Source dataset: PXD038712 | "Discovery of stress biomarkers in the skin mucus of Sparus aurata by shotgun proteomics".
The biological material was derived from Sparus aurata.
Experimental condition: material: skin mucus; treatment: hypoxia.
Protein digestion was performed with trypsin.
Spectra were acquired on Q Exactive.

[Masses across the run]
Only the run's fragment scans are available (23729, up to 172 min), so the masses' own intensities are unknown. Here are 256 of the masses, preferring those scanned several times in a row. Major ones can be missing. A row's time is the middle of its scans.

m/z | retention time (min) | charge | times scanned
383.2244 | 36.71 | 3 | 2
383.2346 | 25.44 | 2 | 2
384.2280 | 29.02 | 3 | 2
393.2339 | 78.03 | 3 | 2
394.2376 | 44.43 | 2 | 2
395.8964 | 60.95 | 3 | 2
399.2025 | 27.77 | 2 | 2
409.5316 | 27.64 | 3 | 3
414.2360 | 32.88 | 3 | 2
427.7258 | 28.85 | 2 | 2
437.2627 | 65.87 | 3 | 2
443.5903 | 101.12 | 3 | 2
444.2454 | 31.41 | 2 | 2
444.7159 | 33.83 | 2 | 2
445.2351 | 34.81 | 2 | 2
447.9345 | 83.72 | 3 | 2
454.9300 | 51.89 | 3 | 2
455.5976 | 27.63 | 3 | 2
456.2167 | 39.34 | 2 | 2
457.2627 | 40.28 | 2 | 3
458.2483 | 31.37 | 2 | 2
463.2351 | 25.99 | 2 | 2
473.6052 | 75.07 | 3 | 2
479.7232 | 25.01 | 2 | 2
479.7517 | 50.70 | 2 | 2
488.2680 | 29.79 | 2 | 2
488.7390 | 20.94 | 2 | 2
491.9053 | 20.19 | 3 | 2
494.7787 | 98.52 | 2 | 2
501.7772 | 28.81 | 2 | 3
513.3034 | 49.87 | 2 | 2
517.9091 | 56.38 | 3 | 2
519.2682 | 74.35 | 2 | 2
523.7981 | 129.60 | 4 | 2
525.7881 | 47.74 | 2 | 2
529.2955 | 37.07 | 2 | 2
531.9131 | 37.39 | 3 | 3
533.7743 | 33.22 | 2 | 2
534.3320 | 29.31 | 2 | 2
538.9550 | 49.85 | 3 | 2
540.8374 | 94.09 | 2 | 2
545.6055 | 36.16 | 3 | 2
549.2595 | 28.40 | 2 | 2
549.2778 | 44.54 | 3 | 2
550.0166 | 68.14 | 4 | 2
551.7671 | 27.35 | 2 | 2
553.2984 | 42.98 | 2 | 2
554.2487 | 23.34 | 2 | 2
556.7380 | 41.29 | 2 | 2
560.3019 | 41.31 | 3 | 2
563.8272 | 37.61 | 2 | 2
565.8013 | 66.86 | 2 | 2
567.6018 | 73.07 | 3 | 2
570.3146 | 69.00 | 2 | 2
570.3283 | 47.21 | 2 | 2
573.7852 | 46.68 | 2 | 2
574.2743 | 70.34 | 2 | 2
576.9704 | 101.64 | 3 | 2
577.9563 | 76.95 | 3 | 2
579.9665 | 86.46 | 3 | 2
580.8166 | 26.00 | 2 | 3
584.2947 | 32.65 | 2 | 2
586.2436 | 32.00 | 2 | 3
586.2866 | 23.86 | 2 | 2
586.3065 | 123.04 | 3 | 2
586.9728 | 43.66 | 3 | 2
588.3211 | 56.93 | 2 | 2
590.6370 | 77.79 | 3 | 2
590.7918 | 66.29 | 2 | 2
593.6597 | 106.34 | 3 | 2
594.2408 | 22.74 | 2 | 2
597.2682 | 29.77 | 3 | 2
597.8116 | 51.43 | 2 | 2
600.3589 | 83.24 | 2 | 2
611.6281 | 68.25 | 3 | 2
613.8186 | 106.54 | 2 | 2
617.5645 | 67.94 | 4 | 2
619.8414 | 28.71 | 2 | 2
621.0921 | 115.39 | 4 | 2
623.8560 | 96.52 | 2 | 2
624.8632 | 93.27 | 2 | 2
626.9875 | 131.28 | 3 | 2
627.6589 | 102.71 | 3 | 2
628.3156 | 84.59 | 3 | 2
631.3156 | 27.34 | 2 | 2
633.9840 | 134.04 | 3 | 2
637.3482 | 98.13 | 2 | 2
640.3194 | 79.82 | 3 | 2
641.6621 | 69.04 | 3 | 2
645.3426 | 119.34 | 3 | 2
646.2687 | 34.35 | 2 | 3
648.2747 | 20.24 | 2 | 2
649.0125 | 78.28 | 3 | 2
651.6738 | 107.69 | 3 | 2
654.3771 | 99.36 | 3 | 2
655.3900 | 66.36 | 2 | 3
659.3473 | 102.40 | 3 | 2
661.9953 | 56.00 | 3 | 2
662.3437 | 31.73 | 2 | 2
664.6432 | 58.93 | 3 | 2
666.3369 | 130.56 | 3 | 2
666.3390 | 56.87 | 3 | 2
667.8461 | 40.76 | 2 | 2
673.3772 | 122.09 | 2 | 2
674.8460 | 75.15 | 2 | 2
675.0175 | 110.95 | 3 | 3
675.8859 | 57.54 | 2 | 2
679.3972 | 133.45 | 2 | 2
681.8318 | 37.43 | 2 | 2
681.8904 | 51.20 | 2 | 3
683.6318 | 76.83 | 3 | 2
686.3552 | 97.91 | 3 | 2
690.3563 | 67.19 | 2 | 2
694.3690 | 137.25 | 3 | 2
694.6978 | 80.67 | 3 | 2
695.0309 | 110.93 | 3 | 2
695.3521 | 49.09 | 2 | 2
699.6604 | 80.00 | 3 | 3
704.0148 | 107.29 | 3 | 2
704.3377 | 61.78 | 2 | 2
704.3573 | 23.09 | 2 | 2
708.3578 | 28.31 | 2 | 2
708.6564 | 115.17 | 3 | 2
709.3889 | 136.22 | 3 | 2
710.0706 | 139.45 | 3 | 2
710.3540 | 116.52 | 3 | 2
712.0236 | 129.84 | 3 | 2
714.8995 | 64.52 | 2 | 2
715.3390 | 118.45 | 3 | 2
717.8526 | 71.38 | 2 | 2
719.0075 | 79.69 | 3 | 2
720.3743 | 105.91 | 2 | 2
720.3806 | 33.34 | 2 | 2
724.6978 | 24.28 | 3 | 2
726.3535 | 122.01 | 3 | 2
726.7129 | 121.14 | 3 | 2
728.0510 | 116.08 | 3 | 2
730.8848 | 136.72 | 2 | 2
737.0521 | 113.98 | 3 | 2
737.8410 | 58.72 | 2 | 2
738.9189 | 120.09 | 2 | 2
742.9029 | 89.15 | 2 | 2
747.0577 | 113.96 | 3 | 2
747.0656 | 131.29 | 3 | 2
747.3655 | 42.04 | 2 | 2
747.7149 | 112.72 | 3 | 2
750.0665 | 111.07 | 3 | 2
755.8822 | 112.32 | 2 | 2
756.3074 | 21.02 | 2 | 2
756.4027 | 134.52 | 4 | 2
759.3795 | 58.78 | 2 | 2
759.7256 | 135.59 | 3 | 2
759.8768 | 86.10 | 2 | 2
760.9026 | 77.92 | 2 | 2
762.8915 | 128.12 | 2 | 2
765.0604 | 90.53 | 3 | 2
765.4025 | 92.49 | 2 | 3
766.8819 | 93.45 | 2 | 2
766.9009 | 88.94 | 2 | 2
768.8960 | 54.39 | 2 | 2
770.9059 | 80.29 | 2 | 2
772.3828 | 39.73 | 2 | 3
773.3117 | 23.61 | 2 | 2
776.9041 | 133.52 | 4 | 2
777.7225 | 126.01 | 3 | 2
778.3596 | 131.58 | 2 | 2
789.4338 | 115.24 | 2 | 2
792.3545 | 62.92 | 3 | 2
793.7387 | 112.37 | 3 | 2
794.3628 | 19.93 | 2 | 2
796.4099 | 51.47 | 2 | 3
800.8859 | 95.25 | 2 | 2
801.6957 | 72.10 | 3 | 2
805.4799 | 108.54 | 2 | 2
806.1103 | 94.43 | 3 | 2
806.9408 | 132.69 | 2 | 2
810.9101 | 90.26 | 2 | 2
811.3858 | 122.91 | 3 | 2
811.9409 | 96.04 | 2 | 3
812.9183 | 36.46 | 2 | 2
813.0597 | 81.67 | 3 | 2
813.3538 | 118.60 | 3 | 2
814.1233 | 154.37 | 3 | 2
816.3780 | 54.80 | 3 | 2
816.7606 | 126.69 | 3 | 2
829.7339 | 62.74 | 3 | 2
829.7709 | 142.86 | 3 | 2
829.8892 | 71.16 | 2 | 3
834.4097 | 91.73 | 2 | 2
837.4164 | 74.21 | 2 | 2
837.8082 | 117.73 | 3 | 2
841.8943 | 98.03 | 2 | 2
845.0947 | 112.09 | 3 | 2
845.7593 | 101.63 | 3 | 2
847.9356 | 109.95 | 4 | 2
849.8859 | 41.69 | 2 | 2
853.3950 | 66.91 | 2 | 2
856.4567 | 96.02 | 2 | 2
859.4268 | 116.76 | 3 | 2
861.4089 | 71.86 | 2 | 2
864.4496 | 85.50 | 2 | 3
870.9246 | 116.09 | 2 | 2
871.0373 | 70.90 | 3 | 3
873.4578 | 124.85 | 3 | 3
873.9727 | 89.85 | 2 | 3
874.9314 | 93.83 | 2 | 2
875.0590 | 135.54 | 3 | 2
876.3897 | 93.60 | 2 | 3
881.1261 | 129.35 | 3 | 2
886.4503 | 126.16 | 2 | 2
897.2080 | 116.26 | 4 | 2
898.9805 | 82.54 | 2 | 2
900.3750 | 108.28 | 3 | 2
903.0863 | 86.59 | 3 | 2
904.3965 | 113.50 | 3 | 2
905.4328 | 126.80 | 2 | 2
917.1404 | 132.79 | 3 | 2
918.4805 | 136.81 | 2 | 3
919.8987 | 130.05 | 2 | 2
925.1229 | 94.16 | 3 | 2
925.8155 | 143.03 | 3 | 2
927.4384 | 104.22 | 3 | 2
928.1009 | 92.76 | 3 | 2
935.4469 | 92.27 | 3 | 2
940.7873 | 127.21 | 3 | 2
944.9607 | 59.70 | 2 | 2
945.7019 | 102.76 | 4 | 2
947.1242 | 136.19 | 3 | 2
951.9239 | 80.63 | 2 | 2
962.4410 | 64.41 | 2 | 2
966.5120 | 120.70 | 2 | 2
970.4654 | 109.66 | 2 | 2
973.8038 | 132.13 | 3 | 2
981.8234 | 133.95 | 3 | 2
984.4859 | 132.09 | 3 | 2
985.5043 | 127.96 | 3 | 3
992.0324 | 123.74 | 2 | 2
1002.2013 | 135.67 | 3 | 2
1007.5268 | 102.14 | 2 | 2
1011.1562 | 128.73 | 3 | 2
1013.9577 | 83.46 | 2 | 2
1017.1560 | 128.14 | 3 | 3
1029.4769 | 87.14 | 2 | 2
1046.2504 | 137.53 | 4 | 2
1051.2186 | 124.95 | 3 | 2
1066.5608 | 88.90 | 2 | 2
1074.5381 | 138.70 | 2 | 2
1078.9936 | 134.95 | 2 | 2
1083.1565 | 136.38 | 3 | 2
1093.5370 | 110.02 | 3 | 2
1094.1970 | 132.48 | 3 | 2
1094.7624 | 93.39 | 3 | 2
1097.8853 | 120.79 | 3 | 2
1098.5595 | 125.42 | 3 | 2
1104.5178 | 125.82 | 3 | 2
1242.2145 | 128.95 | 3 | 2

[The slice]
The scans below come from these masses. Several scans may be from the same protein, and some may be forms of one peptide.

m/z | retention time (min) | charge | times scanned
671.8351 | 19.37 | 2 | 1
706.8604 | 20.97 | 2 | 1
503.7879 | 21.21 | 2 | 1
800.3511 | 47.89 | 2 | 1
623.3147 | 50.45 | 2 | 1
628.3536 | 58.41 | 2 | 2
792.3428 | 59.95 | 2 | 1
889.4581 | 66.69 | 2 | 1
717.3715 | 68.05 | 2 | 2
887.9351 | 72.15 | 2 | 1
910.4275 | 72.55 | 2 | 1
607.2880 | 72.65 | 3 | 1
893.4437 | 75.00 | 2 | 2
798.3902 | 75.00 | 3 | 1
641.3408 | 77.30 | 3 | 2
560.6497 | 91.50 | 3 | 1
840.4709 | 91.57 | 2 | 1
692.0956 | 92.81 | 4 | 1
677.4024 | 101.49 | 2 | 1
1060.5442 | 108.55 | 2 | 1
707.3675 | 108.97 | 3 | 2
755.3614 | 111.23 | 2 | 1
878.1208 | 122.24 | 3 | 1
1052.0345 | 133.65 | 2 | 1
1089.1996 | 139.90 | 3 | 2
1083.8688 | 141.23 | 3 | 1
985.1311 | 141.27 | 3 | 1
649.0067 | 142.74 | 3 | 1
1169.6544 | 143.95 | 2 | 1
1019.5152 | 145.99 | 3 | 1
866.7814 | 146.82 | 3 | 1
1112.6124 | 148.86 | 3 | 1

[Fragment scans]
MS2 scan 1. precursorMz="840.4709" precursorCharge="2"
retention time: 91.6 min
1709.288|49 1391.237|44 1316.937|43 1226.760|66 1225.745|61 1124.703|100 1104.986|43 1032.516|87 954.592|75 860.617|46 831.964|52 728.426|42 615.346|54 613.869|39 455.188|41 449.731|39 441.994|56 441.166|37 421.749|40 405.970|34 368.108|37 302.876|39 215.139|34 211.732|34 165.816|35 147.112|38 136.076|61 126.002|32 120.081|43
Fragment ions: 455.188 [b(4)]; 615.346 [y(5)]; 728.426 [y(6)]; 831.964 [prec-NH3^2]; 954.592 [y(8)]; 1124.703 [y(10)]; 1225.745 [y(11)]
Shortlist:
#1 TESHTGLILLPITER: 0.90
Source protein: Desmoplakin b (LOC115591463, A0A671W225)

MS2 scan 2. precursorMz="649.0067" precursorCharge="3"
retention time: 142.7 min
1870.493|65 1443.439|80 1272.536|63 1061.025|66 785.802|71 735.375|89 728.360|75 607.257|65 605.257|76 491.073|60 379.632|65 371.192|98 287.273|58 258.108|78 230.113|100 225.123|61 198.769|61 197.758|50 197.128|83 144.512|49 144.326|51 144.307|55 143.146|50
Fragment ions: 230.113 [b(2)]; 371.192 [internal-LQE]; 605.257 [y(5)-NH3]; 728.360 [b(6)]; 735.375 [y(6)]
Shortlist:
#1 TQQLQELQQIIQEMSK: 0.60
Source protein: Desmoplakin b (LOC115591463, A0A671W225), if the peptide is right

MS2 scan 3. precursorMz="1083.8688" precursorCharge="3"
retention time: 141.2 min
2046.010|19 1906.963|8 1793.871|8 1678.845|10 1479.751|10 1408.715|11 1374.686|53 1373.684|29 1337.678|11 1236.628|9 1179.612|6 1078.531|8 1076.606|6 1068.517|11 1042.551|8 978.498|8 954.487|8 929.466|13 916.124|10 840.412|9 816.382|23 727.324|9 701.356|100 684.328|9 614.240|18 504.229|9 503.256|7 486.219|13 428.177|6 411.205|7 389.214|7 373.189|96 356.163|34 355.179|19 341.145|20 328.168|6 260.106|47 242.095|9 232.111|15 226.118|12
Fragment ions: 226.118 [internal-PQ]; 232.111 [a(2)]; 242.095 [b(2)-H2O]; 260.106 [b(2)]; 341.145 [internal-PQD]; 355.179 [b(3)-H2O]; 356.163 [b(3)-NH3]; 373.189 [b(3)]; 389.214 [y(3)]; 428.177 [internal-PQDS]; 486.219 [b(4)-H2O]; 503.256 [y(4)]; 504.229 [b(4)]; 614.240 [internal-PQDSAD]; 684.328 [y(6)-NH3]; 701.356 [y(6)]; 816.382 [y(7)]; 929.466 [y(8)]; 1042.551 [y(9)]; 1179.612 [y(10)]; 1236.628 [y(11)]; 1337.678 [y(12)]; 1373.684 [y(26)^2]; 1408.715 [y(13)]; 1479.751 [y(14)]; 1678.845 [y(16)]; 1793.871 [y(17)]; 1906.963 [y(18)]
Shortlist:
#1 QMLMPQDSADLLLDAQAATGHIIDPTNNQK: 0.99
Source protein: Desmoplakin b (LOC115591463, A0A671W225)

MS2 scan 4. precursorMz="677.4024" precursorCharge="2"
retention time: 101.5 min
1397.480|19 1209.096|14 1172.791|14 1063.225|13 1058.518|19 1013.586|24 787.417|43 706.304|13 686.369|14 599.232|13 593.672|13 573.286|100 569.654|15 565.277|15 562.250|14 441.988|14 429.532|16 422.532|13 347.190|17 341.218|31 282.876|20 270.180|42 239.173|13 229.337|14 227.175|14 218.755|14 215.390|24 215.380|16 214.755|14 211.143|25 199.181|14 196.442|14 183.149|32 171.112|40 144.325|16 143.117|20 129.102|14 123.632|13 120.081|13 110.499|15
Fragment ions: 129.102 [y(1)-H2O]; 143.117 [a(2)]; 171.112 [b(2)]; 183.149 [internal-IP-CO]; 199.181 [internal-LL-CO]; 211.143 [internal-IP]; 227.175 [internal-LL]; 270.180 [b(3)]; 341.218 [b(4)]; 347.190 [y(3)]; 573.286 [y(5)]; 686.369 [y(6)]; 787.417 [y(7)]; 1013.586 [y(9)]
Shortlist:
#1 AVVALLTIPEAEK: 0.99
Source protein: Cullin-associated and neddylation-dissociated 1 (CAND1, A0A671W972)

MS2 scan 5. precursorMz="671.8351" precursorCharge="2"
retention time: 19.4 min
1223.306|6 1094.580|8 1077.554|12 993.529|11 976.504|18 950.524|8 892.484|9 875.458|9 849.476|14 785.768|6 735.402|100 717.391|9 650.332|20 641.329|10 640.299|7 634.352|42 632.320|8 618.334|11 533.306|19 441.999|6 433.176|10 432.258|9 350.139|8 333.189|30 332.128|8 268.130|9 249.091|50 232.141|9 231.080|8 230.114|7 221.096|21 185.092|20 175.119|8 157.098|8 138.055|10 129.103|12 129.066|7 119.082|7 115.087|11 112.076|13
Fragment ions: 175.119 [y(1)]; 185.092 [b(2)-CH4SO]; 221.096 [a(2)]; 231.080 [b(2)-H2O]; 232.141 [y(2)]; 249.091 [b(2)]; 332.128 [b(3)-H2O]; 333.189 [y(3)]; 350.139 [b(3)]; 432.258 [y(4)]; 433.176 [b(4)-H2O]; 533.306 [y(5)]; 634.352 [y(6)]; 717.391 [y(7)-H2O]; 735.402 [y(7)]; 875.458 [y(8)-NH3]; 892.484 [y(8)]; 976.504 [y(9)-NH3]; 993.529 [y(9)]; 1077.554 [y(10)-NH3]; 1094.580 [y(10)]
Shortlist:
#1 M[+15.9949]TTTR[+0.9840]TTTVTGR: 0.90
Source protein: Desmoplakin b (LOC115591463, A0A671W225)

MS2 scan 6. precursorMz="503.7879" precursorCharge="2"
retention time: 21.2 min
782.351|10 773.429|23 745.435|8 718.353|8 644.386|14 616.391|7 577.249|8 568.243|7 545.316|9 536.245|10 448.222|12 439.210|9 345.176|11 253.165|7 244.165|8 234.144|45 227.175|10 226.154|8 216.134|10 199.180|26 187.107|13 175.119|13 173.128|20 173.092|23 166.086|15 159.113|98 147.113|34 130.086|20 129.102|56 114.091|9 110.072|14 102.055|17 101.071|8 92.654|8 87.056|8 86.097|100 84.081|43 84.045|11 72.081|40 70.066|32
Fragment ions: 72.081 [Imm-V]; 84.045 [Imm-E-H2O]; 84.081 [Imm-K-NH3]; 86.097 [Imm-L/I]; 101.071 [Imm-Q]; 102.055 [Imm-E]; 129.102 [y(1)-H2O]; 130.086 [y(1)-NH3]; 147.113 [y(1)]; 216.134 [y(2)-H2O]; 234.144 [y(2)]; 253.165 [b(2)-NH3]; 345.176 [y(3)-H2O]; 545.316 [b(4)]; 616.391 [a(5)]; 644.386 [b(5)]; 745.435 [a(6)]; 773.429 [b(6)]
Shortlist:
#1 IRQFVESK: 0.99
Source protein: Keratin, type I cytoskeletal 13-like (LOC115575999, A0A671WD09) (or a close relative)

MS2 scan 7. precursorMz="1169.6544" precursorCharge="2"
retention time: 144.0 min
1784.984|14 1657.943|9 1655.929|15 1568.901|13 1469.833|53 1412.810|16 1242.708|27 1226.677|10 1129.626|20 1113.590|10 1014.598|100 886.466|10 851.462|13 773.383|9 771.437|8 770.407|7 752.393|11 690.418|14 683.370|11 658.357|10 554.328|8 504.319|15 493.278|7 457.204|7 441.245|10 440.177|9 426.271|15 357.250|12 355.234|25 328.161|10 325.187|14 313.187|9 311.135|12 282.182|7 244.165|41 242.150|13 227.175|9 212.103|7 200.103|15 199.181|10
Fragment ions: 199.181 [a(2)]; 200.103 [internal-QA]; 212.103 [internal-PN]; 227.175 [b(2)]; 242.150 [internal-LQ]; 244.165 [y(2)]; 313.187 [internal-LQA]; 325.187 [internal-PNL]; 328.161 [internal-QAQ]; 355.234 [b(3)]; 357.250 [y(3)]; 426.271 [b(4)]; 441.245 [internal-LQAQ]; 457.204 [internal-QAQE]; 504.319 [y(4)]; 554.328 [b(5)]; 658.357 [internal-PNLSVF]; 683.370 [b(6)]; 690.418 [y(6)]; 752.393 [b(7)-H2O]; 770.407 [b(7)]; 851.462 [b(8)-H2O]; 1014.598 [y(9)]; 1129.626 [y(10)]; 1242.708 [y(11)]; 1412.810 [y(13)]; 1469.833 [y(14)]; 1568.901 [y(15)]; 1655.929 [y(16)]; 1784.984 [y(17)]
Shortlist:
#1 LLQAQESVGGILDPNLSVFLPK: 0.99
Source protein: Desmoplakin b (LOC115591463, A0A671W225)

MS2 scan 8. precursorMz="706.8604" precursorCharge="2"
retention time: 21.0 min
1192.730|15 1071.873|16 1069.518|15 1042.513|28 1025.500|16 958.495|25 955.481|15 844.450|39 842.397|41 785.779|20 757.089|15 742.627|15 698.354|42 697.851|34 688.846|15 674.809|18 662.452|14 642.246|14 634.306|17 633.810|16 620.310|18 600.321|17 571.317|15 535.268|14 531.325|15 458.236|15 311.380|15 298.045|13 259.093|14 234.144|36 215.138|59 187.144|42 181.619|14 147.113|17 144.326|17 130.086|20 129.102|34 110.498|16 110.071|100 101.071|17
Fragment ions: 101.071 [Imm-Q]; 110.071 [Imm-H]; 129.102 [y(1)-H2O]; 130.086 [y(1)-NH3]; 147.113 [y(1)]; 234.144 [y(2)]; 259.093 [internal-EE]; 458.236 [y(4)]; 571.317 [y(5)]; 633.810 [b(11)^2]; 634.306 [b(11)^2 isotope]; 697.851 [prec-H2O^2]; 698.354 [prec-H2O^2 isotope]; 842.397 [b(7)]; 955.481 [b(8)]; 1042.513 [b(9)]
Shortlist:
#1 AQRLEEDLSHSK: 0.90
Source protein: Desmoplakin b (LOC115591463, A0A671W225)

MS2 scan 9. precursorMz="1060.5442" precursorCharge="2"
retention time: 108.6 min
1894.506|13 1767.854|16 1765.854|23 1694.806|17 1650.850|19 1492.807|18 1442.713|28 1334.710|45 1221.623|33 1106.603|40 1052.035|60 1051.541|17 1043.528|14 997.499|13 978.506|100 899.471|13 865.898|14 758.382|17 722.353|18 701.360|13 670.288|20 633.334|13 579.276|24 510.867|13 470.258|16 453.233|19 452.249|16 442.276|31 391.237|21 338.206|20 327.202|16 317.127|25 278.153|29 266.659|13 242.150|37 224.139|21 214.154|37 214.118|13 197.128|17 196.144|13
Fragment ions: 214.154 [a(2)]; 224.139 [b(2)-H2O]; 242.150 [b(2)]; 278.153 [y(2)]; 317.127 [internal-C[+57.0215]GV]; 327.202 [internal-KPT]; 338.206 [b(3)-NH3]; 391.237 [y(3)]; 452.249 [b(4)-H2O]; 453.233 [b(4)-NH3]; 470.258 [b(4)]; 633.334 [y(5)]; 670.288 [b(6)-NH3]; 701.360 [internal-PTFNQL]; 899.471 [b(8)]; 978.506 [y(8)]; 1051.541 [prec-H2O^2]; 1052.035 [prec-NH3^2]; 1106.603 [y(9)]; 1221.623 [y(10)]; 1334.710 [y(11)]; 1650.850 [y(14)]; 1765.854 [y(15)]
Shortlist:
#1 QLLDC[+57.0215]GVLDKPTFNQLMK: 0.99
Source protein: Desmoplakin b (LOC115591463, A0A671W225)

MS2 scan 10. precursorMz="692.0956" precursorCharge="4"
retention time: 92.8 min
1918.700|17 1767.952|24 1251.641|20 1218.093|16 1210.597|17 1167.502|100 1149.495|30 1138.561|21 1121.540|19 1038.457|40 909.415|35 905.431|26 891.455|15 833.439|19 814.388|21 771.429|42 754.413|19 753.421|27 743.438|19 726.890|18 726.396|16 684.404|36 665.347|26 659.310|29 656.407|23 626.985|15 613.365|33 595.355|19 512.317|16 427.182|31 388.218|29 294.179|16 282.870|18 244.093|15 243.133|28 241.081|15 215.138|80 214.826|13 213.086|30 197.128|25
Fragment ions: 512.317 [b(4)]; 595.355 [b(5)-H2O]; 613.365 [b(5)]; 656.407 [a(6)]; 684.404 [b(6)]; 743.438 [a(7)]; 753.421 [b(7)-H2O]; 754.413 [b(7)-NH3]; 771.429 [b(7)]; 1121.540 [y(9)-NH3]; 1138.561 [y(9)]; 1251.641 [y(10)]
Shortlist:
#1 RLIETASWGDDQAAIEQQLNNHQK: 0.90
Source protein: Desmoplakin b (LOC115591463, A0A671W225)
Further peaks fit a co-eluting peptide: TLEEDEEELFK (2+), giving 215.138 [b(2)]; 294.179 [y(2)]; 665.347 [y(5)]; 909.415 [y(7)]; 1038.457 [y(8)]; 1167.502 [y(9)]

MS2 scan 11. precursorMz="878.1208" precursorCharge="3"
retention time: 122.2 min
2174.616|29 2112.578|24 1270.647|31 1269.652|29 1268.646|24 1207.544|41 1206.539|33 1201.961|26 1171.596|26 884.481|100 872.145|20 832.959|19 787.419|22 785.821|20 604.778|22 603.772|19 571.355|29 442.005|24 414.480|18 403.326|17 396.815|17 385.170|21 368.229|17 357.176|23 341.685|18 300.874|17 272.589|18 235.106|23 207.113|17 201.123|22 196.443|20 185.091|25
Fragment ions: 201.123 [b(2)]; 385.170 [internal-PSAE]; 571.355 [y(5)]; 884.481 [y(8)]; 1171.596 [y(11)]; 1268.646 [y(12)]; 1269.652 [y(12) isotope]; 1270.647 [y(12) 2nd isotope]
Shortlist:
#1 LSIPGLQGESDGPLPSAEPSEPSLVR: 0.60
Source protein: Fatty acid synthase (FASN, A0A671VHI1), if the peptide is right

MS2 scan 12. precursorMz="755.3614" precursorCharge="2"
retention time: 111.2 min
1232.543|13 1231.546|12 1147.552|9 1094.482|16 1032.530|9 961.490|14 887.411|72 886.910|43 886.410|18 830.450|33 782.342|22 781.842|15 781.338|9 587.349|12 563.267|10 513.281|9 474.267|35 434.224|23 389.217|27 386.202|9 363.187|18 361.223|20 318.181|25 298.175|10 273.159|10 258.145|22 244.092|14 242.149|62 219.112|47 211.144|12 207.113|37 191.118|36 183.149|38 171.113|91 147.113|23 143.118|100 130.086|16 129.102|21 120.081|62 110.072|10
Fragment ions: 120.081 [Imm-F]; 129.102 [y(1)-H2O]; 130.086 [y(1)-NH3]; 147.113 [y(1)]; 207.113 [a(2)]; 258.145 [y(2)-NH3]; 386.202 [y(3)-NH3]; 474.267 [y(4)]; 587.349 [y(5)]; 830.450 [y(7)]; 961.490 [y(8)]; 1032.530 [y(9)]; 1147.552 [y(10)]
Shortlist:
#1 SFQDAMGWIAQQK: 0.99
Source protein: Desmoplakin b (LOC115591463, A0A671W225)

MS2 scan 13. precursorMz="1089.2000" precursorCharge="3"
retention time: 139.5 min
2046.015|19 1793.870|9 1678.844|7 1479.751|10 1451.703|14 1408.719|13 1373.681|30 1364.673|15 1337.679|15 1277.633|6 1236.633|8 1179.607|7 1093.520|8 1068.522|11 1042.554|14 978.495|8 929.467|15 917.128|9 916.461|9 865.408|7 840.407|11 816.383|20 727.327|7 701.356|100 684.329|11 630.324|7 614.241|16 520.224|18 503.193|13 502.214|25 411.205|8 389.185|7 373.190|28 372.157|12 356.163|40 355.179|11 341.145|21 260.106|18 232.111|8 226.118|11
Relative to scan 3, the neutral mass is about 15.99 Da heavier. The peaks in common include scan 3's y(10), y(11), y(12), y(13), y(14), y(16), y(17) and y(26)^2. Moved by the same mass: that scan's b(4) to 520.224.
Fragment ions: 226.118 [internal-PQ]; 232.111 [a(2)]; 260.106 [b(2)]; 341.145 [internal-PQD]; 355.179 [b(3)-H2O]; 356.163 [b(3)-NH3]; 373.190 [b(3)]; 502.214 [b(4)-H2O]; 503.193 [b(4)-NH3]; 520.224 [b(4)]; 614.241 [internal-PQDSAD]; 684.329 [y(6)-NH3]; 701.356 [y(6)]; 727.327 [b(6)-H2O]; 816.383 [y(7)]; 929.467 [y(8)]; 1042.554 [y(9)]; 1179.607 [y(10)]; 1236.633 [y(11)]; 1337.679 [y(12)]; 1364.673 [y(26)-H2O^2]; 1373.681 [y(26)^2]; 1408.719 [y(13)]; 1479.751 [y(14)]; 1678.844 [y(16)]; 1793.870 [y(17)]
Shortlist:
#1 QMLM[+15.9949]PQDSADLLLDAQAATGHIIDPTNNQK: 0.90
Source protein: Desmoplakin b (LOC115591463, A0A671W225)

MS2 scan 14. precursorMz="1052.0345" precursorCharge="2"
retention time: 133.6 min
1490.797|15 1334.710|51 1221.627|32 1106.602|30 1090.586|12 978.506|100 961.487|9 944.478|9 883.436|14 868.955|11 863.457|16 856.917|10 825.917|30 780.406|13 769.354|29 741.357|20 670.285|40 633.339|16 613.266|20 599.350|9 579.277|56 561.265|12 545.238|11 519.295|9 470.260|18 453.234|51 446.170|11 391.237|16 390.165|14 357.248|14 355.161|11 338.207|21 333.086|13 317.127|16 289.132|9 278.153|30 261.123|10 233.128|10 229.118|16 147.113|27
Relative to scan 9, this peptide measures about 17.02 Da lighter. The peaks in common include that scan's y(2), y(3), y(5), y(8), y(9), y(10) and y(11). Shifted by that mass: that scan's b(4) to 453.234.
Fragment ions: 147.113 [y(1)]; 229.118 [internal-LD]; 261.123 [y(2)-NH3]; 278.153 [y(2)]; 317.127 [internal-C[+57.0215]GV]; 333.086 [internal-DC[+57.0215]G]; 338.207 [b(3)]; 391.237 [y(3)]; 446.170 [internal-LDC[+57.0215]G]; 453.234 [b(4)]; 519.295 [y(4)]; 613.266 [b(5)]; 633.339 [y(5)]; 670.285 [b(6)]; 741.357 [a(7)]; 769.354 [b(7)]; 780.406 [y(6)]; 825.917 [y(14)^2]; 856.917 [b(15)^2]; 883.436 [y(15)^2]; 961.487 [y(8)-NH3]; 978.506 [y(8)]; 1106.602 [y(9)]; 1221.627 [y(10)]; 1334.710 [y(11)]; 1490.797 [y(13)]
Shortlist:
#1 [-17.0265]-QLLDC[+57.0215]GVLDKPTFNQLMK: 0.99
Source protein: Desmoplakin b (LOC115591463, A0A671W225)

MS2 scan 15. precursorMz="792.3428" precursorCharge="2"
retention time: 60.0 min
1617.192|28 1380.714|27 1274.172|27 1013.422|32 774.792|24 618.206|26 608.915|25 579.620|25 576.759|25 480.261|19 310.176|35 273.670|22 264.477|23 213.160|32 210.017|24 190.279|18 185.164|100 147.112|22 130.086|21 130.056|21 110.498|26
Fragment ions: 130.086 [y(1)-NH3]; 147.112 [y(1)]; 185.164 [a(2)]; 213.160 [b(2)]; 310.176 [y(2)]; 1013.422 [y(7)]
Shortlist:
#1 VLNDEC[+57.0215]DQNWYK: 0.90
Source protein: Growth factor receptor-bound protein 2b (GRB2, A0A671TWF0)

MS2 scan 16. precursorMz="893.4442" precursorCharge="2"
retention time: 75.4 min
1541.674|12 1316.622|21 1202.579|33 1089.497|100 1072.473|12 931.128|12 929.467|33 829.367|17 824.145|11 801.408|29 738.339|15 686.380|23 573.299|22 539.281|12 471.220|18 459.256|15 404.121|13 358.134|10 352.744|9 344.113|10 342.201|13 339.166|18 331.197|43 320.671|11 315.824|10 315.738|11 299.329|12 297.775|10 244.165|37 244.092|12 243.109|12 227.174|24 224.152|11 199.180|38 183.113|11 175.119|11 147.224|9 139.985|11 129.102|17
Fragment ions: 129.102 [y(1)-H2O]; 199.180 [a(2)]; 227.174 [b(2)]; 243.109 [internal-QN]; 244.092 [internal-DQ]; 244.165 [y(2)]; 331.197 [y(3)]; 342.201 [b(3)]; 358.134 [internal-DQN]; 404.121 [internal-C[+57.0215]QD]; 459.256 [y(4)]; 471.220 [internal-LDQN]; 573.299 [y(5)]; 686.380 [y(6)]; 801.408 [y(7)]; 929.467 [y(8)]; 1072.473 [y(9)-NH3]; 1089.497 [y(9)]; 1202.579 [y(10)]; 1316.622 [y(11)]
Shortlist:
#1 LLDQNLC[+57.0215]QDLNQSPK: 0.99
Source protein: Desmoplakin b (LOC115591463, A0A671W225)

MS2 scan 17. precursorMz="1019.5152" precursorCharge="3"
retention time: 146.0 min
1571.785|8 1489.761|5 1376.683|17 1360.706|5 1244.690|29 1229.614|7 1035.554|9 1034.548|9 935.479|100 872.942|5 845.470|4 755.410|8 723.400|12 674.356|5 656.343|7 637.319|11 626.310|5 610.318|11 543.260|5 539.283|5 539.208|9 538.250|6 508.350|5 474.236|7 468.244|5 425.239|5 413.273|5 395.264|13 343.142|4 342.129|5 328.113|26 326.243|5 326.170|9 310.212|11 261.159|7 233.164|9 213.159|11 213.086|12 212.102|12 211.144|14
Fragment ions: 211.144 [internal-PL]; 212.102 [internal-PN]; 213.086 [internal-DP]; 213.159 [b(2)]; 310.212 [internal-PLV]; 326.170 [internal-DPL]; 326.243 [b(3)]; 328.113 [internal-PDD]; 395.264 [b(4)-H2O]; 413.273 [b(4)]; 425.239 [internal-DPLV]; 468.244 [y(8)^2]; 474.236 [internal-LSIC[+57.0215]]; 508.350 [b(5)-H2O]; 538.250 [internal-PDDPL]; 539.208 [internal-PNPDD]; 539.283 [y(4)]; 610.318 [y(5)]; 626.310 [internal-PDIAQT]; 637.319 [internal-PDDPLV]; 723.400 [y(6)]; 755.410 [b(7)-H2O]; 935.479 [y(8)]; 1034.548 [y(9)]; 1035.554 [y(9) isotope]; 1244.690 [y(11)]; 1571.785 [y(14)]
Shortlist:
#1 VLLSIC[+57.0215]SLLC[+57.0215]DPNPDDPLVPDIAQTYK: 0.90
Source protein: E2 ubiquitin-conjugating enzyme (UBE2D1, A0A671YZP1)

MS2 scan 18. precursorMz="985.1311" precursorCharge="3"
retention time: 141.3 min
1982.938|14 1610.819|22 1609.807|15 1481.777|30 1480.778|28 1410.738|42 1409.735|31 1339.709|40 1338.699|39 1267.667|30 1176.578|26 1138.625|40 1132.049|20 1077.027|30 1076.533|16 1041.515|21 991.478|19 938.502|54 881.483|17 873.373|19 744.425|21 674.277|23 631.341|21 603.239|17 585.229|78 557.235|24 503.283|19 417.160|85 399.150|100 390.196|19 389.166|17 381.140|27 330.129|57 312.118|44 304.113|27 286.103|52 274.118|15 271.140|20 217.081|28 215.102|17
Fragment ions: 215.102 [b(2)]; 217.081 [internal-TD]; 271.140 [internal-AQA]; 274.118 [internal-SW]; 286.103 [internal-TDS-H2O]; 304.113 [internal-TDS]; 312.118 [b(3)-H2O]; 330.129 [b(3)]; 389.166 [a(4)]; 390.196 [y(3)]; 399.150 [b(4)-H2O]; 417.160 [b(4)]; 503.283 [y(4)]; 585.229 [b(5)-H2O]; 603.239 [b(5)]; 631.341 [y(5)]; 674.277 [b(6)]; 744.425 [y(6)]; 873.373 [b(8)]; 881.483 [y(7)]; 938.502 [y(8)]; 991.478 [y(18)^2]; 1076.533 [y(20)^2]; 1077.027 [y(20)^2 isotope]; 1132.049 [y(21)-NH3^2]; 1138.625 [y(10)]; 1267.667 [y(11)]; 1338.699 [y(12)]; 1339.709 [y(12) isotope]; 1409.735 [y(13)]; 1410.738 [y(13) isotope]; 1480.778 [y(14)]; 1481.777 [y(14) isotope]; 1609.807 [y(15)]; 1610.819 [y(15) isotope]
Shortlist:
#1 [+42.0106]-ATDSWAQAVDEQEAAAESIGHLQLNEK: 0.99
Source protein: RNA helicase (DDX19B, A0A671WUJ4)

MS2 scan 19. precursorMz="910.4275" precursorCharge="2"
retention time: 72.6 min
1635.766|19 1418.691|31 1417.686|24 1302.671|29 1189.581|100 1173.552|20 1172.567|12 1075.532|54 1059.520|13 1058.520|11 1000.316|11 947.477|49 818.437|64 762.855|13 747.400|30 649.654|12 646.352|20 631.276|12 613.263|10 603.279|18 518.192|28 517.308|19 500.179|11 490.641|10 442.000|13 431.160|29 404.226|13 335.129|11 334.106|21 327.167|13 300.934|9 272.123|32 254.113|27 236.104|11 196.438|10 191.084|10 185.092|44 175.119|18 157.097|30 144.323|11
Fragment ions: 157.097 [a(2)]; 175.119 [y(1)]; 185.092 [b(2)]; 254.113 [b(3)-H2O]; 272.123 [b(3)]; 334.106 [internal-SMD]; 404.226 [y(3)]; 431.160 [internal-PSMD]; 500.179 [b(5)-H2O]; 517.308 [y(4)]; 518.192 [b(5)]; 603.279 [a(6)]; 613.263 [b(6)-H2O]; 631.276 [b(6)]; 646.352 [y(5)]; 747.400 [y(6)]; 818.437 [y(7)]; 947.477 [y(8)]; 1058.520 [y(9)-NH3]; 1059.520 [y(9)-NH3 isotope]; 1075.532 [y(9)]; 1189.581 [y(10)]; 1302.671 [y(11)]; 1417.686 [y(12)]; 1418.691 [y(12) isotope]; 1635.766 [y(14)]
Shortlist:
#1 SPSMDLNQEATELQTR: 0.99
Source protein: Desmoplakin b (LOC115591463, A0A671W225)

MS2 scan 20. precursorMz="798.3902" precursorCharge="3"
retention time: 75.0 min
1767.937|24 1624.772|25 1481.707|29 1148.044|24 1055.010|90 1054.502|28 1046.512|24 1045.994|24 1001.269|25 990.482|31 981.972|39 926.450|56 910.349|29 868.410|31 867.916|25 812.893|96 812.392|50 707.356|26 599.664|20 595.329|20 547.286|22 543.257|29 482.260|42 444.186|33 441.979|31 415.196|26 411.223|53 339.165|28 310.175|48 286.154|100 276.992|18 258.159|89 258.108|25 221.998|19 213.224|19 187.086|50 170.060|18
Fragment ions: 258.108 [internal-EQ]; 258.159 [a(2)]; 286.154 [b(2)]; 310.175 [y(2)]; 411.223 [y(3)]; 415.196 [b(3)]; 444.186 [internal-WEQ]; 482.260 [y(4)]; 543.257 [b(4)]; 812.392 [y(14)^2]; 812.893 [y(14)^2 isotope]; 867.916 [y(15)-NH3^2]; 868.410 [y(15)-NH3^2 isotope]; 1045.994 [y(18)-NH3^2]; 1054.502 [y(18)^2]
Shortlist:
#1 VWEQVQPDLRTDGQC[+57.0215]VATYK: 0.90
Source protein: Aminoacyl tRNA synthetase complex interacting multifunctional protein 1a (AIMP1, A0A671WZG6)

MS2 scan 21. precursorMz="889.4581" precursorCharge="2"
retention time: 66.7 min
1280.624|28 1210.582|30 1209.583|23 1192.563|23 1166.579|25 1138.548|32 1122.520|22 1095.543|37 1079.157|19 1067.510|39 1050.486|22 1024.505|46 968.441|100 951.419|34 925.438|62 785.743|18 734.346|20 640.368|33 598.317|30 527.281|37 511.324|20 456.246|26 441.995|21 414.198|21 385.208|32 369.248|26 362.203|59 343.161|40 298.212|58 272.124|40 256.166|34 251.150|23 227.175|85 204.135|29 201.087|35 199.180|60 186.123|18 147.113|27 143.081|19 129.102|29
Fragment ions: 129.102 [y(1)-H2O]; 143.081 [internal-AA]; 147.113 [y(1)]; 186.123 [y(2)-H2O]; 199.180 [a(2)]; 201.087 [internal-AE]; 204.135 [y(2)]; 227.175 [b(2)]; 256.166 [internal-LAA]; 272.124 [internal-AAE]; 298.212 [b(3)]; 343.161 [internal-AAEA]; 362.203 [y(4)]; 369.248 [b(4)]; 385.208 [internal-LAAE]; 640.368 [b(7)]; 951.419 [y(9)-NH3]; 968.441 [y(9)]; 1050.486 [y(10)-NH3]; 1067.510 [y(10)]; 1138.548 [y(11)]; 1192.563 [y(12)-NH3]; 1209.583 [y(12)]; 1210.582 [y(12) isotope]; 1280.624 [y(13)]
Shortlist:
#1 LLAAEAAAVGYNDR[+0.9840]SAGK: 0.90
Source protein: Desmoplakin b (LOC115591463, A0A671W225)

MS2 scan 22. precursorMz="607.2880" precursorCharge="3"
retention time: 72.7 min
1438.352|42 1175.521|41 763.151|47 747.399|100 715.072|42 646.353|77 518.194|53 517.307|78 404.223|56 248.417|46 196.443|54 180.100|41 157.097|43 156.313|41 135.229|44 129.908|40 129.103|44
The same neutral mass as scan 19, at another charge and at about the same time. The peaks in common include that scan's b(5), y(3), y(4), y(5) and y(6).
Fragment ions: 157.097 [a(2)]; 404.223 [y(3)]; 517.307 [y(4)]; 518.194 [b(5)]; 646.353 [y(5)]; 747.399 [y(6)]
Shortlist:
#1 SPSMDLNQEATELQTR: 0.90
Source protein: Desmoplakin b (LOC115591463, A0A671W225)

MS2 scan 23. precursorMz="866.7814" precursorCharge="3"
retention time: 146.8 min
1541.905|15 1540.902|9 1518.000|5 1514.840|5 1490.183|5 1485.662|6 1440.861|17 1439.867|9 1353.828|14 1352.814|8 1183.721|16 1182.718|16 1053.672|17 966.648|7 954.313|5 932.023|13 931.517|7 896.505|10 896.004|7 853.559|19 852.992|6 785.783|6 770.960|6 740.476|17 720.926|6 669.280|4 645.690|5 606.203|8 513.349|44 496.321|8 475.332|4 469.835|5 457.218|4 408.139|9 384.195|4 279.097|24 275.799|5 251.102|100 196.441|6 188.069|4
Fragment ions: 251.102 [a(2)]; 279.097 [b(2)]; 408.139 [b(3)]; 496.321 [y(4)-NH3]; 513.349 [y(4)]; 606.203 [b(5)-H2O]; 740.476 [y(6)]; 770.960 [y(14)^2]; 853.559 [y(7)]; 896.004 [y(16)^2]; 896.505 [y(16)^2 isotope]; 931.517 [y(17)^2]; 932.023 [y(17)^2 isotope]; 966.648 [y(8)]; 1053.672 [y(9)]; 1182.718 [y(10)]; 1183.721 [y(10) isotope]; 1352.814 [y(12)]; 1439.867 [y(13)]; 1540.902 [y(14)]; 1541.905 [y(14) isotope]
Shortlist:
#1 DYETDLASYTSGLESLLNIPIKR: 0.99
Source protein: Desmoplakin b (LOC115591463, A0A671W225)

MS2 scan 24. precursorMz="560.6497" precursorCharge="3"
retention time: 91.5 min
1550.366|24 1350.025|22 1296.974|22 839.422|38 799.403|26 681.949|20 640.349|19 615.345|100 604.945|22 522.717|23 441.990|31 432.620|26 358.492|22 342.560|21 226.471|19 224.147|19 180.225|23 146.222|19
Fragment ions: 615.345 [y(5)]; 839.422 [b(8)]
Shortlist:
#1 TESHTGLILLPITER: 0.60
Source protein: Desmoplakin b (LOC115591463, A0A671W225), if the peptide is right

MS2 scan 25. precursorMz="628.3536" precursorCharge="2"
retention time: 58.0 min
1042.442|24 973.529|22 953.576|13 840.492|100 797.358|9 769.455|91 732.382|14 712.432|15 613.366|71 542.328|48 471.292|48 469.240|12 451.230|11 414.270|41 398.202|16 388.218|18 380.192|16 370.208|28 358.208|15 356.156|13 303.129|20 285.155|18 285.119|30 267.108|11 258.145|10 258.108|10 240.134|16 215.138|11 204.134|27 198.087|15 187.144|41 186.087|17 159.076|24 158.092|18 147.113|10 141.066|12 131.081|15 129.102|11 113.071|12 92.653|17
Fragment ions: 129.102 [y(1)-H2O]; 131.081 [a(2)]; 141.066 [b(2)-H2O]; 147.113 [y(1)]; 159.076 [b(2)]; 198.087 [b(3)-H2O]; 204.134 [y(2)]; 240.134 [internal-GSI-H2O]; 258.145 [internal-GSI]; 285.119 [b(4)-H2O]; 303.129 [b(4)]; 398.202 [b(5)-H2O]; 414.270 [y(4)]; 469.240 [b(6)-H2O]; 471.292 [y(5)]; 542.328 [y(6)]; 613.366 [y(7)]; 712.432 [y(8)]; 769.455 [y(9)]; 840.492 [y(10)]; 953.576 [y(11)]
Shortlist:
#1 GTGSIAGVAAGPLGK: 0.99
Source protein: Desmoplakin b (LOC115591463, A0A671W225)

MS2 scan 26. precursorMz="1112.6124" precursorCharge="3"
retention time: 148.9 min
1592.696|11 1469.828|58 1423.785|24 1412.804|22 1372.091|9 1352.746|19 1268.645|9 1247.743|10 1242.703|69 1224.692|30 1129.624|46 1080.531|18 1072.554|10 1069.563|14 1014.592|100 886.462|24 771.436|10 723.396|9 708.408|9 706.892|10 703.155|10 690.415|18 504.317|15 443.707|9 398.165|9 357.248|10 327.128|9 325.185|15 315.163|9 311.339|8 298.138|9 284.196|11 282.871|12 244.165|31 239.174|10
Against scan 7, this peptide measures about 997.52 Da heavier. Recurring here: that scan's y(3), y(4), y(6), y(9), y(10), y(11), y(13) and y(14). Shifted by that mass: that scan's b(2) to 1224.692 (b(12) here), b(3) to 1352.746 (b(13) here), b(4) to 1423.785 (b(14) here).
Fragment ions: 244.165 [y(2)]; 284.196 [b(3)]; 315.163 [internal-NLS]; 325.185 [internal-PNL]; 327.128 [internal-DPN]; 357.248 [y(3)]; 504.317 [y(4)]; 690.415 [y(6)]; 1014.592 [y(9)]; 1129.624 [y(10)]; 1224.692 [b(12)]; 1242.703 [y(11)]; 1352.746 [b(13)]; 1412.804 [y(13)]; 1423.785 [b(14)]; 1469.828 [y(14)]
Shortlist:
#1 GLIDGTN[+0.9840]GLRLLQAQESVGGILDPNLSVFLPK: 0.75
Source protein: Desmoplakin b (LOC115591463, A0A671W225), if the peptide is right

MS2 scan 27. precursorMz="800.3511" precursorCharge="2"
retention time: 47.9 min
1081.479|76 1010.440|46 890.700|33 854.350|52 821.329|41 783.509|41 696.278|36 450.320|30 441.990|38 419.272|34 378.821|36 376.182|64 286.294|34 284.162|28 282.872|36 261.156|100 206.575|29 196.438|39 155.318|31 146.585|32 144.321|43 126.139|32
Fragment ions: 261.156 [y(2)]; 376.182 [y(3)]; 854.350 [y(7)]; 1010.440 [y(9)]; 1081.479 [y(10)]
Shortlist:
#1 GSTC[+57.0215]IAGVYDEAN[+0.9840]NK: 0.85
Source protein: Desmoplakin b (LOC115591463, A0A671W225)

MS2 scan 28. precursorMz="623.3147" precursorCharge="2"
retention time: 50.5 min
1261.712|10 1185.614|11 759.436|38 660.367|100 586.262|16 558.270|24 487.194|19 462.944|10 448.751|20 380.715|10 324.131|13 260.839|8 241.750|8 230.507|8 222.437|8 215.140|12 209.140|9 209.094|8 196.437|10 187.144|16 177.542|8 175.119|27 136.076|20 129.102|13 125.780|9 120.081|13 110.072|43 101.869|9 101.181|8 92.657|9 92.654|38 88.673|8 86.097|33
Fragment ions: 86.097 [Imm-L/I]; 110.072 [Imm-H]; 136.076 [Imm-Y]; 175.119 [y(1)]; 324.131 [internal-GEH]; 448.751 [y(8)^2]; 487.194 [b(4)]; 558.270 [a(5)]; 586.262 [b(5)]; 660.367 [y(6)]; 759.436 [y(7)]
Shortlist:
#1 YGEHVGLLSDR: 0.90
Source protein: Desmoplakin b (LOC115591463, A0A671W225)

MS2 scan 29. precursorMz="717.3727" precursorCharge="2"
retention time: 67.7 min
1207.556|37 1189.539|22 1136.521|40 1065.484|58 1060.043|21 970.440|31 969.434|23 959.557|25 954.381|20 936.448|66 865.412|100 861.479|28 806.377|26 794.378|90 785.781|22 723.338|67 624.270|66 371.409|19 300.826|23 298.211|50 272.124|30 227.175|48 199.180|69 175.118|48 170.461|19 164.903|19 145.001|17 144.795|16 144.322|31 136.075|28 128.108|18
Relative to scan 21, the neutral mass is about 344.17 Da lighter. Recurring here: that scan's b(2) and b(3). Shifted by that mass: scan 21's y(9) to 624.270 (y(5) here), y(10) to 723.338 (y(6) here), y(11) to 794.378 (y(7) here), y(12) to 865.412 (y(8) here), y(13) to 936.448 (y(9) here).
Fragment ions: 136.075 [Imm-Y]; 175.118 [y(1)]; 199.180 [a(2)]; 227.175 [b(2)]; 272.124 [internal-AAE]; 298.211 [b(3)]; 624.270 [y(5)]; 723.338 [y(6)]; 794.378 [y(7)]; 865.412 [y(8)]; 936.448 [y(9)]; 1065.484 [y(10)]; 1136.521 [y(11)]; 1189.539 [y(12)-H2O]; 1207.556 [y(12)]
Shortlist:
#1 LLAAEAAAVGYNDR: 0.99
Source protein: Desmoplakin b (LOC115591463, A0A671W225)

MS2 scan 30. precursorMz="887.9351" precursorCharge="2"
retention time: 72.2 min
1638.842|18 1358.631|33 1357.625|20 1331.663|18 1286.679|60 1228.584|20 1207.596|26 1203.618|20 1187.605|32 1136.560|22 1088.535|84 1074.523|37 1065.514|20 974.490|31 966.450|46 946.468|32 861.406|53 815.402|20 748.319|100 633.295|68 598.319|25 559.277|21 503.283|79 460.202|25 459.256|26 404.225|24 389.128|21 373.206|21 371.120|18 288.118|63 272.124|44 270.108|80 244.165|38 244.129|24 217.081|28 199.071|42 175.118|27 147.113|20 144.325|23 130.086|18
Fragment ions: 175.118 [y(1)]; 199.071 [b(2)-H2O]; 217.081 [b(2)]; 270.108 [b(3)-H2O]; 288.118 [b(3)]; 404.225 [y(3)]; 633.295 [y(5)]; 748.319 [y(6)]; 861.406 [y(7)]; 974.490 [y(8)]; 1088.535 [y(9)]
Shortlist:
#1 DTAIERNLIDNDTQR via the M+1 peak: 0.75
#2 DTAIERN[+0.9840]LIDNDTQR: 0.10
Source protein: Desmoplakin b (LOC115591463, A0A671W225)

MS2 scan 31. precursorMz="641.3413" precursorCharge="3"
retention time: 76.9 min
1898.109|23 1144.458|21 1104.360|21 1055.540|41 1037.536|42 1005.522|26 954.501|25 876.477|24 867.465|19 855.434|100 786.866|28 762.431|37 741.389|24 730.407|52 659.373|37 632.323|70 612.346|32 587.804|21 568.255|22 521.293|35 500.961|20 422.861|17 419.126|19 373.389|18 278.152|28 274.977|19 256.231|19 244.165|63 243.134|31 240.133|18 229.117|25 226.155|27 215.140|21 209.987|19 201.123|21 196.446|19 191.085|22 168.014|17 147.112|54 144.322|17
Fragment ions: 147.112 [y(1)]; 201.123 [internal-LS]; 226.155 [y(2)-H2O]; 229.117 [internal-LD]; 244.165 [y(2)]; 587.804 [b(10)-H2O^2]; 612.346 [b(5)]; 632.323 [b(11)^2]; 659.373 [y(6)]; 730.407 [y(7)]; 741.389 [b(6)]; 855.434 [b(7)]; 867.465 [y(8)]; 954.501 [y(9)]; 1037.536 [b(9)-H2O]; 1055.540 [b(9)]
Shortlist:
#1 RNLLDENLSHALSQSPK: 0.99
Source protein: Desmoplakin b (LOC115591463, A0A671W225)

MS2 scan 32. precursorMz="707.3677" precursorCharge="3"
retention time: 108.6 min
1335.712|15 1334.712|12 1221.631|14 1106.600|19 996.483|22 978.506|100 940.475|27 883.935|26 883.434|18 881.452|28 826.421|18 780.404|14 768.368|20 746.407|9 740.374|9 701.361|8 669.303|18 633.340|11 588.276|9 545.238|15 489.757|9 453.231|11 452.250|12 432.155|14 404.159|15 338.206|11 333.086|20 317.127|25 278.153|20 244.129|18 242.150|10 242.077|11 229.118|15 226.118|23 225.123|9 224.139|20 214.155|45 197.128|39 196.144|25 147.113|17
Same neutral mass as scan 9, at another charge and at about the same time. The peaks in common include that scan's b(2), y(2), y(5), y(8), y(9), y(10) and y(11).
Fragment ions: 147.113 [y(1)]; 214.155 [a(2)]; 224.139 [b(2)-H2O]; 225.123 [b(2)-NH3]; 229.118 [internal-LD]; 242.150 [b(2)]; 244.129 [internal-DK]; 278.153 [y(2)]; 317.127 [internal-C[+57.0215]GV]; 333.086 [internal-DC[+57.0215]G]; 338.206 [b(3)-NH3]; 432.155 [internal-DC[+57.0215]GV]; 452.250 [b(4)-H2O]; 453.231 [b(4)-NH3]; 489.757 [y(8)^2]; 588.276 [internal-PTFNQ]; 633.340 [y(5)]; 669.303 [b(6)-H2O]; 701.361 [prec-H2O^3]; 768.368 [b(7)-H2O]; 780.404 [y(6)]; 881.452 [y(7)]; 883.434 [y(15)^2]; 883.935 [y(15)^2 isotope]; 978.506 [y(8)]; 996.483 [b(9)-H2O]; 1106.600 [y(9)]; 1221.631 [y(10)]; 1334.712 [y(11)]; 1335.712 [y(11) isotope]
Shortlist:
#1 QLLDC[+57.0215]GVLDKPTFNQLMK: 0.99
Source protein: Desmoplakin b (LOC115591463, A0A671W225)

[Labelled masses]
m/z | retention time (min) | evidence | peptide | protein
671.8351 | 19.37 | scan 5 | M[+15.9949]TTTR[+0.9840]TTTVTGR | Desmoplakin b (A0A671W225)
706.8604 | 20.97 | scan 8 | AQRLEEDLSHSK | Desmoplakin b (A0A671W225)
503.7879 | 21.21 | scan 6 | IRQFVESK | Keratin, type I cytoskeletal 13-like (A0A671WD09) (or a close relative)
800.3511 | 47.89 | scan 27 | GSTC[+57.0215]IAGVYDEAN[+0.9840]NK | Desmoplakin b (A0A671W225)
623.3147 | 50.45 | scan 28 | YGEHVGLLSDR | Desmoplakin b (A0A671W225)
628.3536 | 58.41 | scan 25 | GTGSIAGVAAGPLGK | Desmoplakin b (A0A671W225)
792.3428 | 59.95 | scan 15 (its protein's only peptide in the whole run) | VLNDEC[+57.0215]DQNWYK | GRB2 (rests on one peptide)
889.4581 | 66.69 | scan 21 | LLAAEAAAVGYNDR[+0.9840]SAGK | Desmoplakin b (A0A671W225)
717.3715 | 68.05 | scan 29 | LLAAEAAAVGYNDR | Desmoplakin b (A0A671W225)
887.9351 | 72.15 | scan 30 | DTAIERNLIDNDTQR via the M+1 peak (uncertain) | Desmoplakin b (A0A671W225)
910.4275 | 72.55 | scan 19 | SPSMDLNQEATELQTR | Desmoplakin b (A0A671W225)
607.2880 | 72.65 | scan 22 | SPSMDLNQEATELQTR | Desmoplakin b (A0A671W225)
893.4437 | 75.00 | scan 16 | LLDQNLC[+57.0215]QDLNQSPK | Desmoplakin b (A0A671W225)
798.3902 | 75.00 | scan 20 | VWEQVQPDLRTDGQC[+57.0215]VATYK | AIMP1
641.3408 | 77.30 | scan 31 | RNLLDENLSHALSQSPK | Desmoplakin b (A0A671W225)
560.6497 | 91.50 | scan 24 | TESHTGLILLPITER (uncertain) | Desmoplakin b (A0A671W225), if the peptide is right
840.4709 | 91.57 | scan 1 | TESHTGLILLPITER | Desmoplakin b (A0A671W225)
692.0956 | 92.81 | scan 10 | RLIETASWGDDQAAIEQQLNNHQK | Desmoplakin b (A0A671W225)
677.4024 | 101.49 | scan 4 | AVVALLTIPEAEK | CAND1
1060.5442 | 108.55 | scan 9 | QLLDC[+57.0215]GVLDKPTFNQLMK | Desmoplakin b (A0A671W225)
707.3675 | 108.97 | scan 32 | QLLDC[+57.0215]GVLDKPTFNQLMK | Desmoplakin b (A0A671W225)
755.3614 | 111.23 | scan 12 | SFQDAMGWIAQQK | Desmoplakin b (A0A671W225)
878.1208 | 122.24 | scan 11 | LSIPGLQGESDGPLPSAEPSEPSLVR (uncertain) | FASN, if the peptide is right
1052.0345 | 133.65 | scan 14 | [-17.0265]-QLLDC[+57.0215]GVLDKPTFNQLMK | Desmoplakin b (A0A671W225)
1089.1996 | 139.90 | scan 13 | QMLM[+15.9949]PQDSADLLLDAQAATGHIIDPTNNQK | Desmoplakin b (A0A671W225)
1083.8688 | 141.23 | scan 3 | QMLMPQDSADLLLDAQAATGHIIDPTNNQK | Desmoplakin b (A0A671W225)
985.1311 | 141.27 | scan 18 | [+42.0106]-ATDSWAQAVDEQEAAAESIGHLQLNEK | DDX19B
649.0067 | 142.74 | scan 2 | TQQLQELQQIIQEMSK (uncertain) | Desmoplakin b (A0A671W225), if the peptide is right
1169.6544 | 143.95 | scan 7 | LLQAQESVGGILDPNLSVFLPK | Desmoplakin b (A0A671W225)
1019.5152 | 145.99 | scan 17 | VLLSIC[+57.0215]SLLC[+57.0215]DPNPDDPLVPDIAQTYK | UBE2D1
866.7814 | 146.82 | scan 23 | DYETDLASYTSGLESLLNIPIKR | Desmoplakin b (A0A671W225)
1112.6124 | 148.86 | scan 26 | GLIDGTN[+0.9840]GLRLLQAQESVGGILDPNLSVFLPK (uncertain) | Desmoplakin b (A0A671W225), if the peptide is right

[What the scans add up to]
- Scans 1, 3, 5, 7, 8, 9, 10, 12, 13, 14, 16, 19, 21, 22, 23, 25, 27, 28, 29, 30, 31 and 32: 18 peptides of Desmoplakin b (LOC115591463, A0A671W225). These scans cover residues 209-245, 951-961, 1055-1077, 1082-1097, 1325-1336, 1636-1650, 1886-1900, 2100-2121, 2198-2215, 2548-2565, 2613-2629, 2719-2733, 3228-3257, 3380-3394, 3930-3944 and 4374-4385 of its 4676 residues. Scans 2, 24 and 26 may belong here too.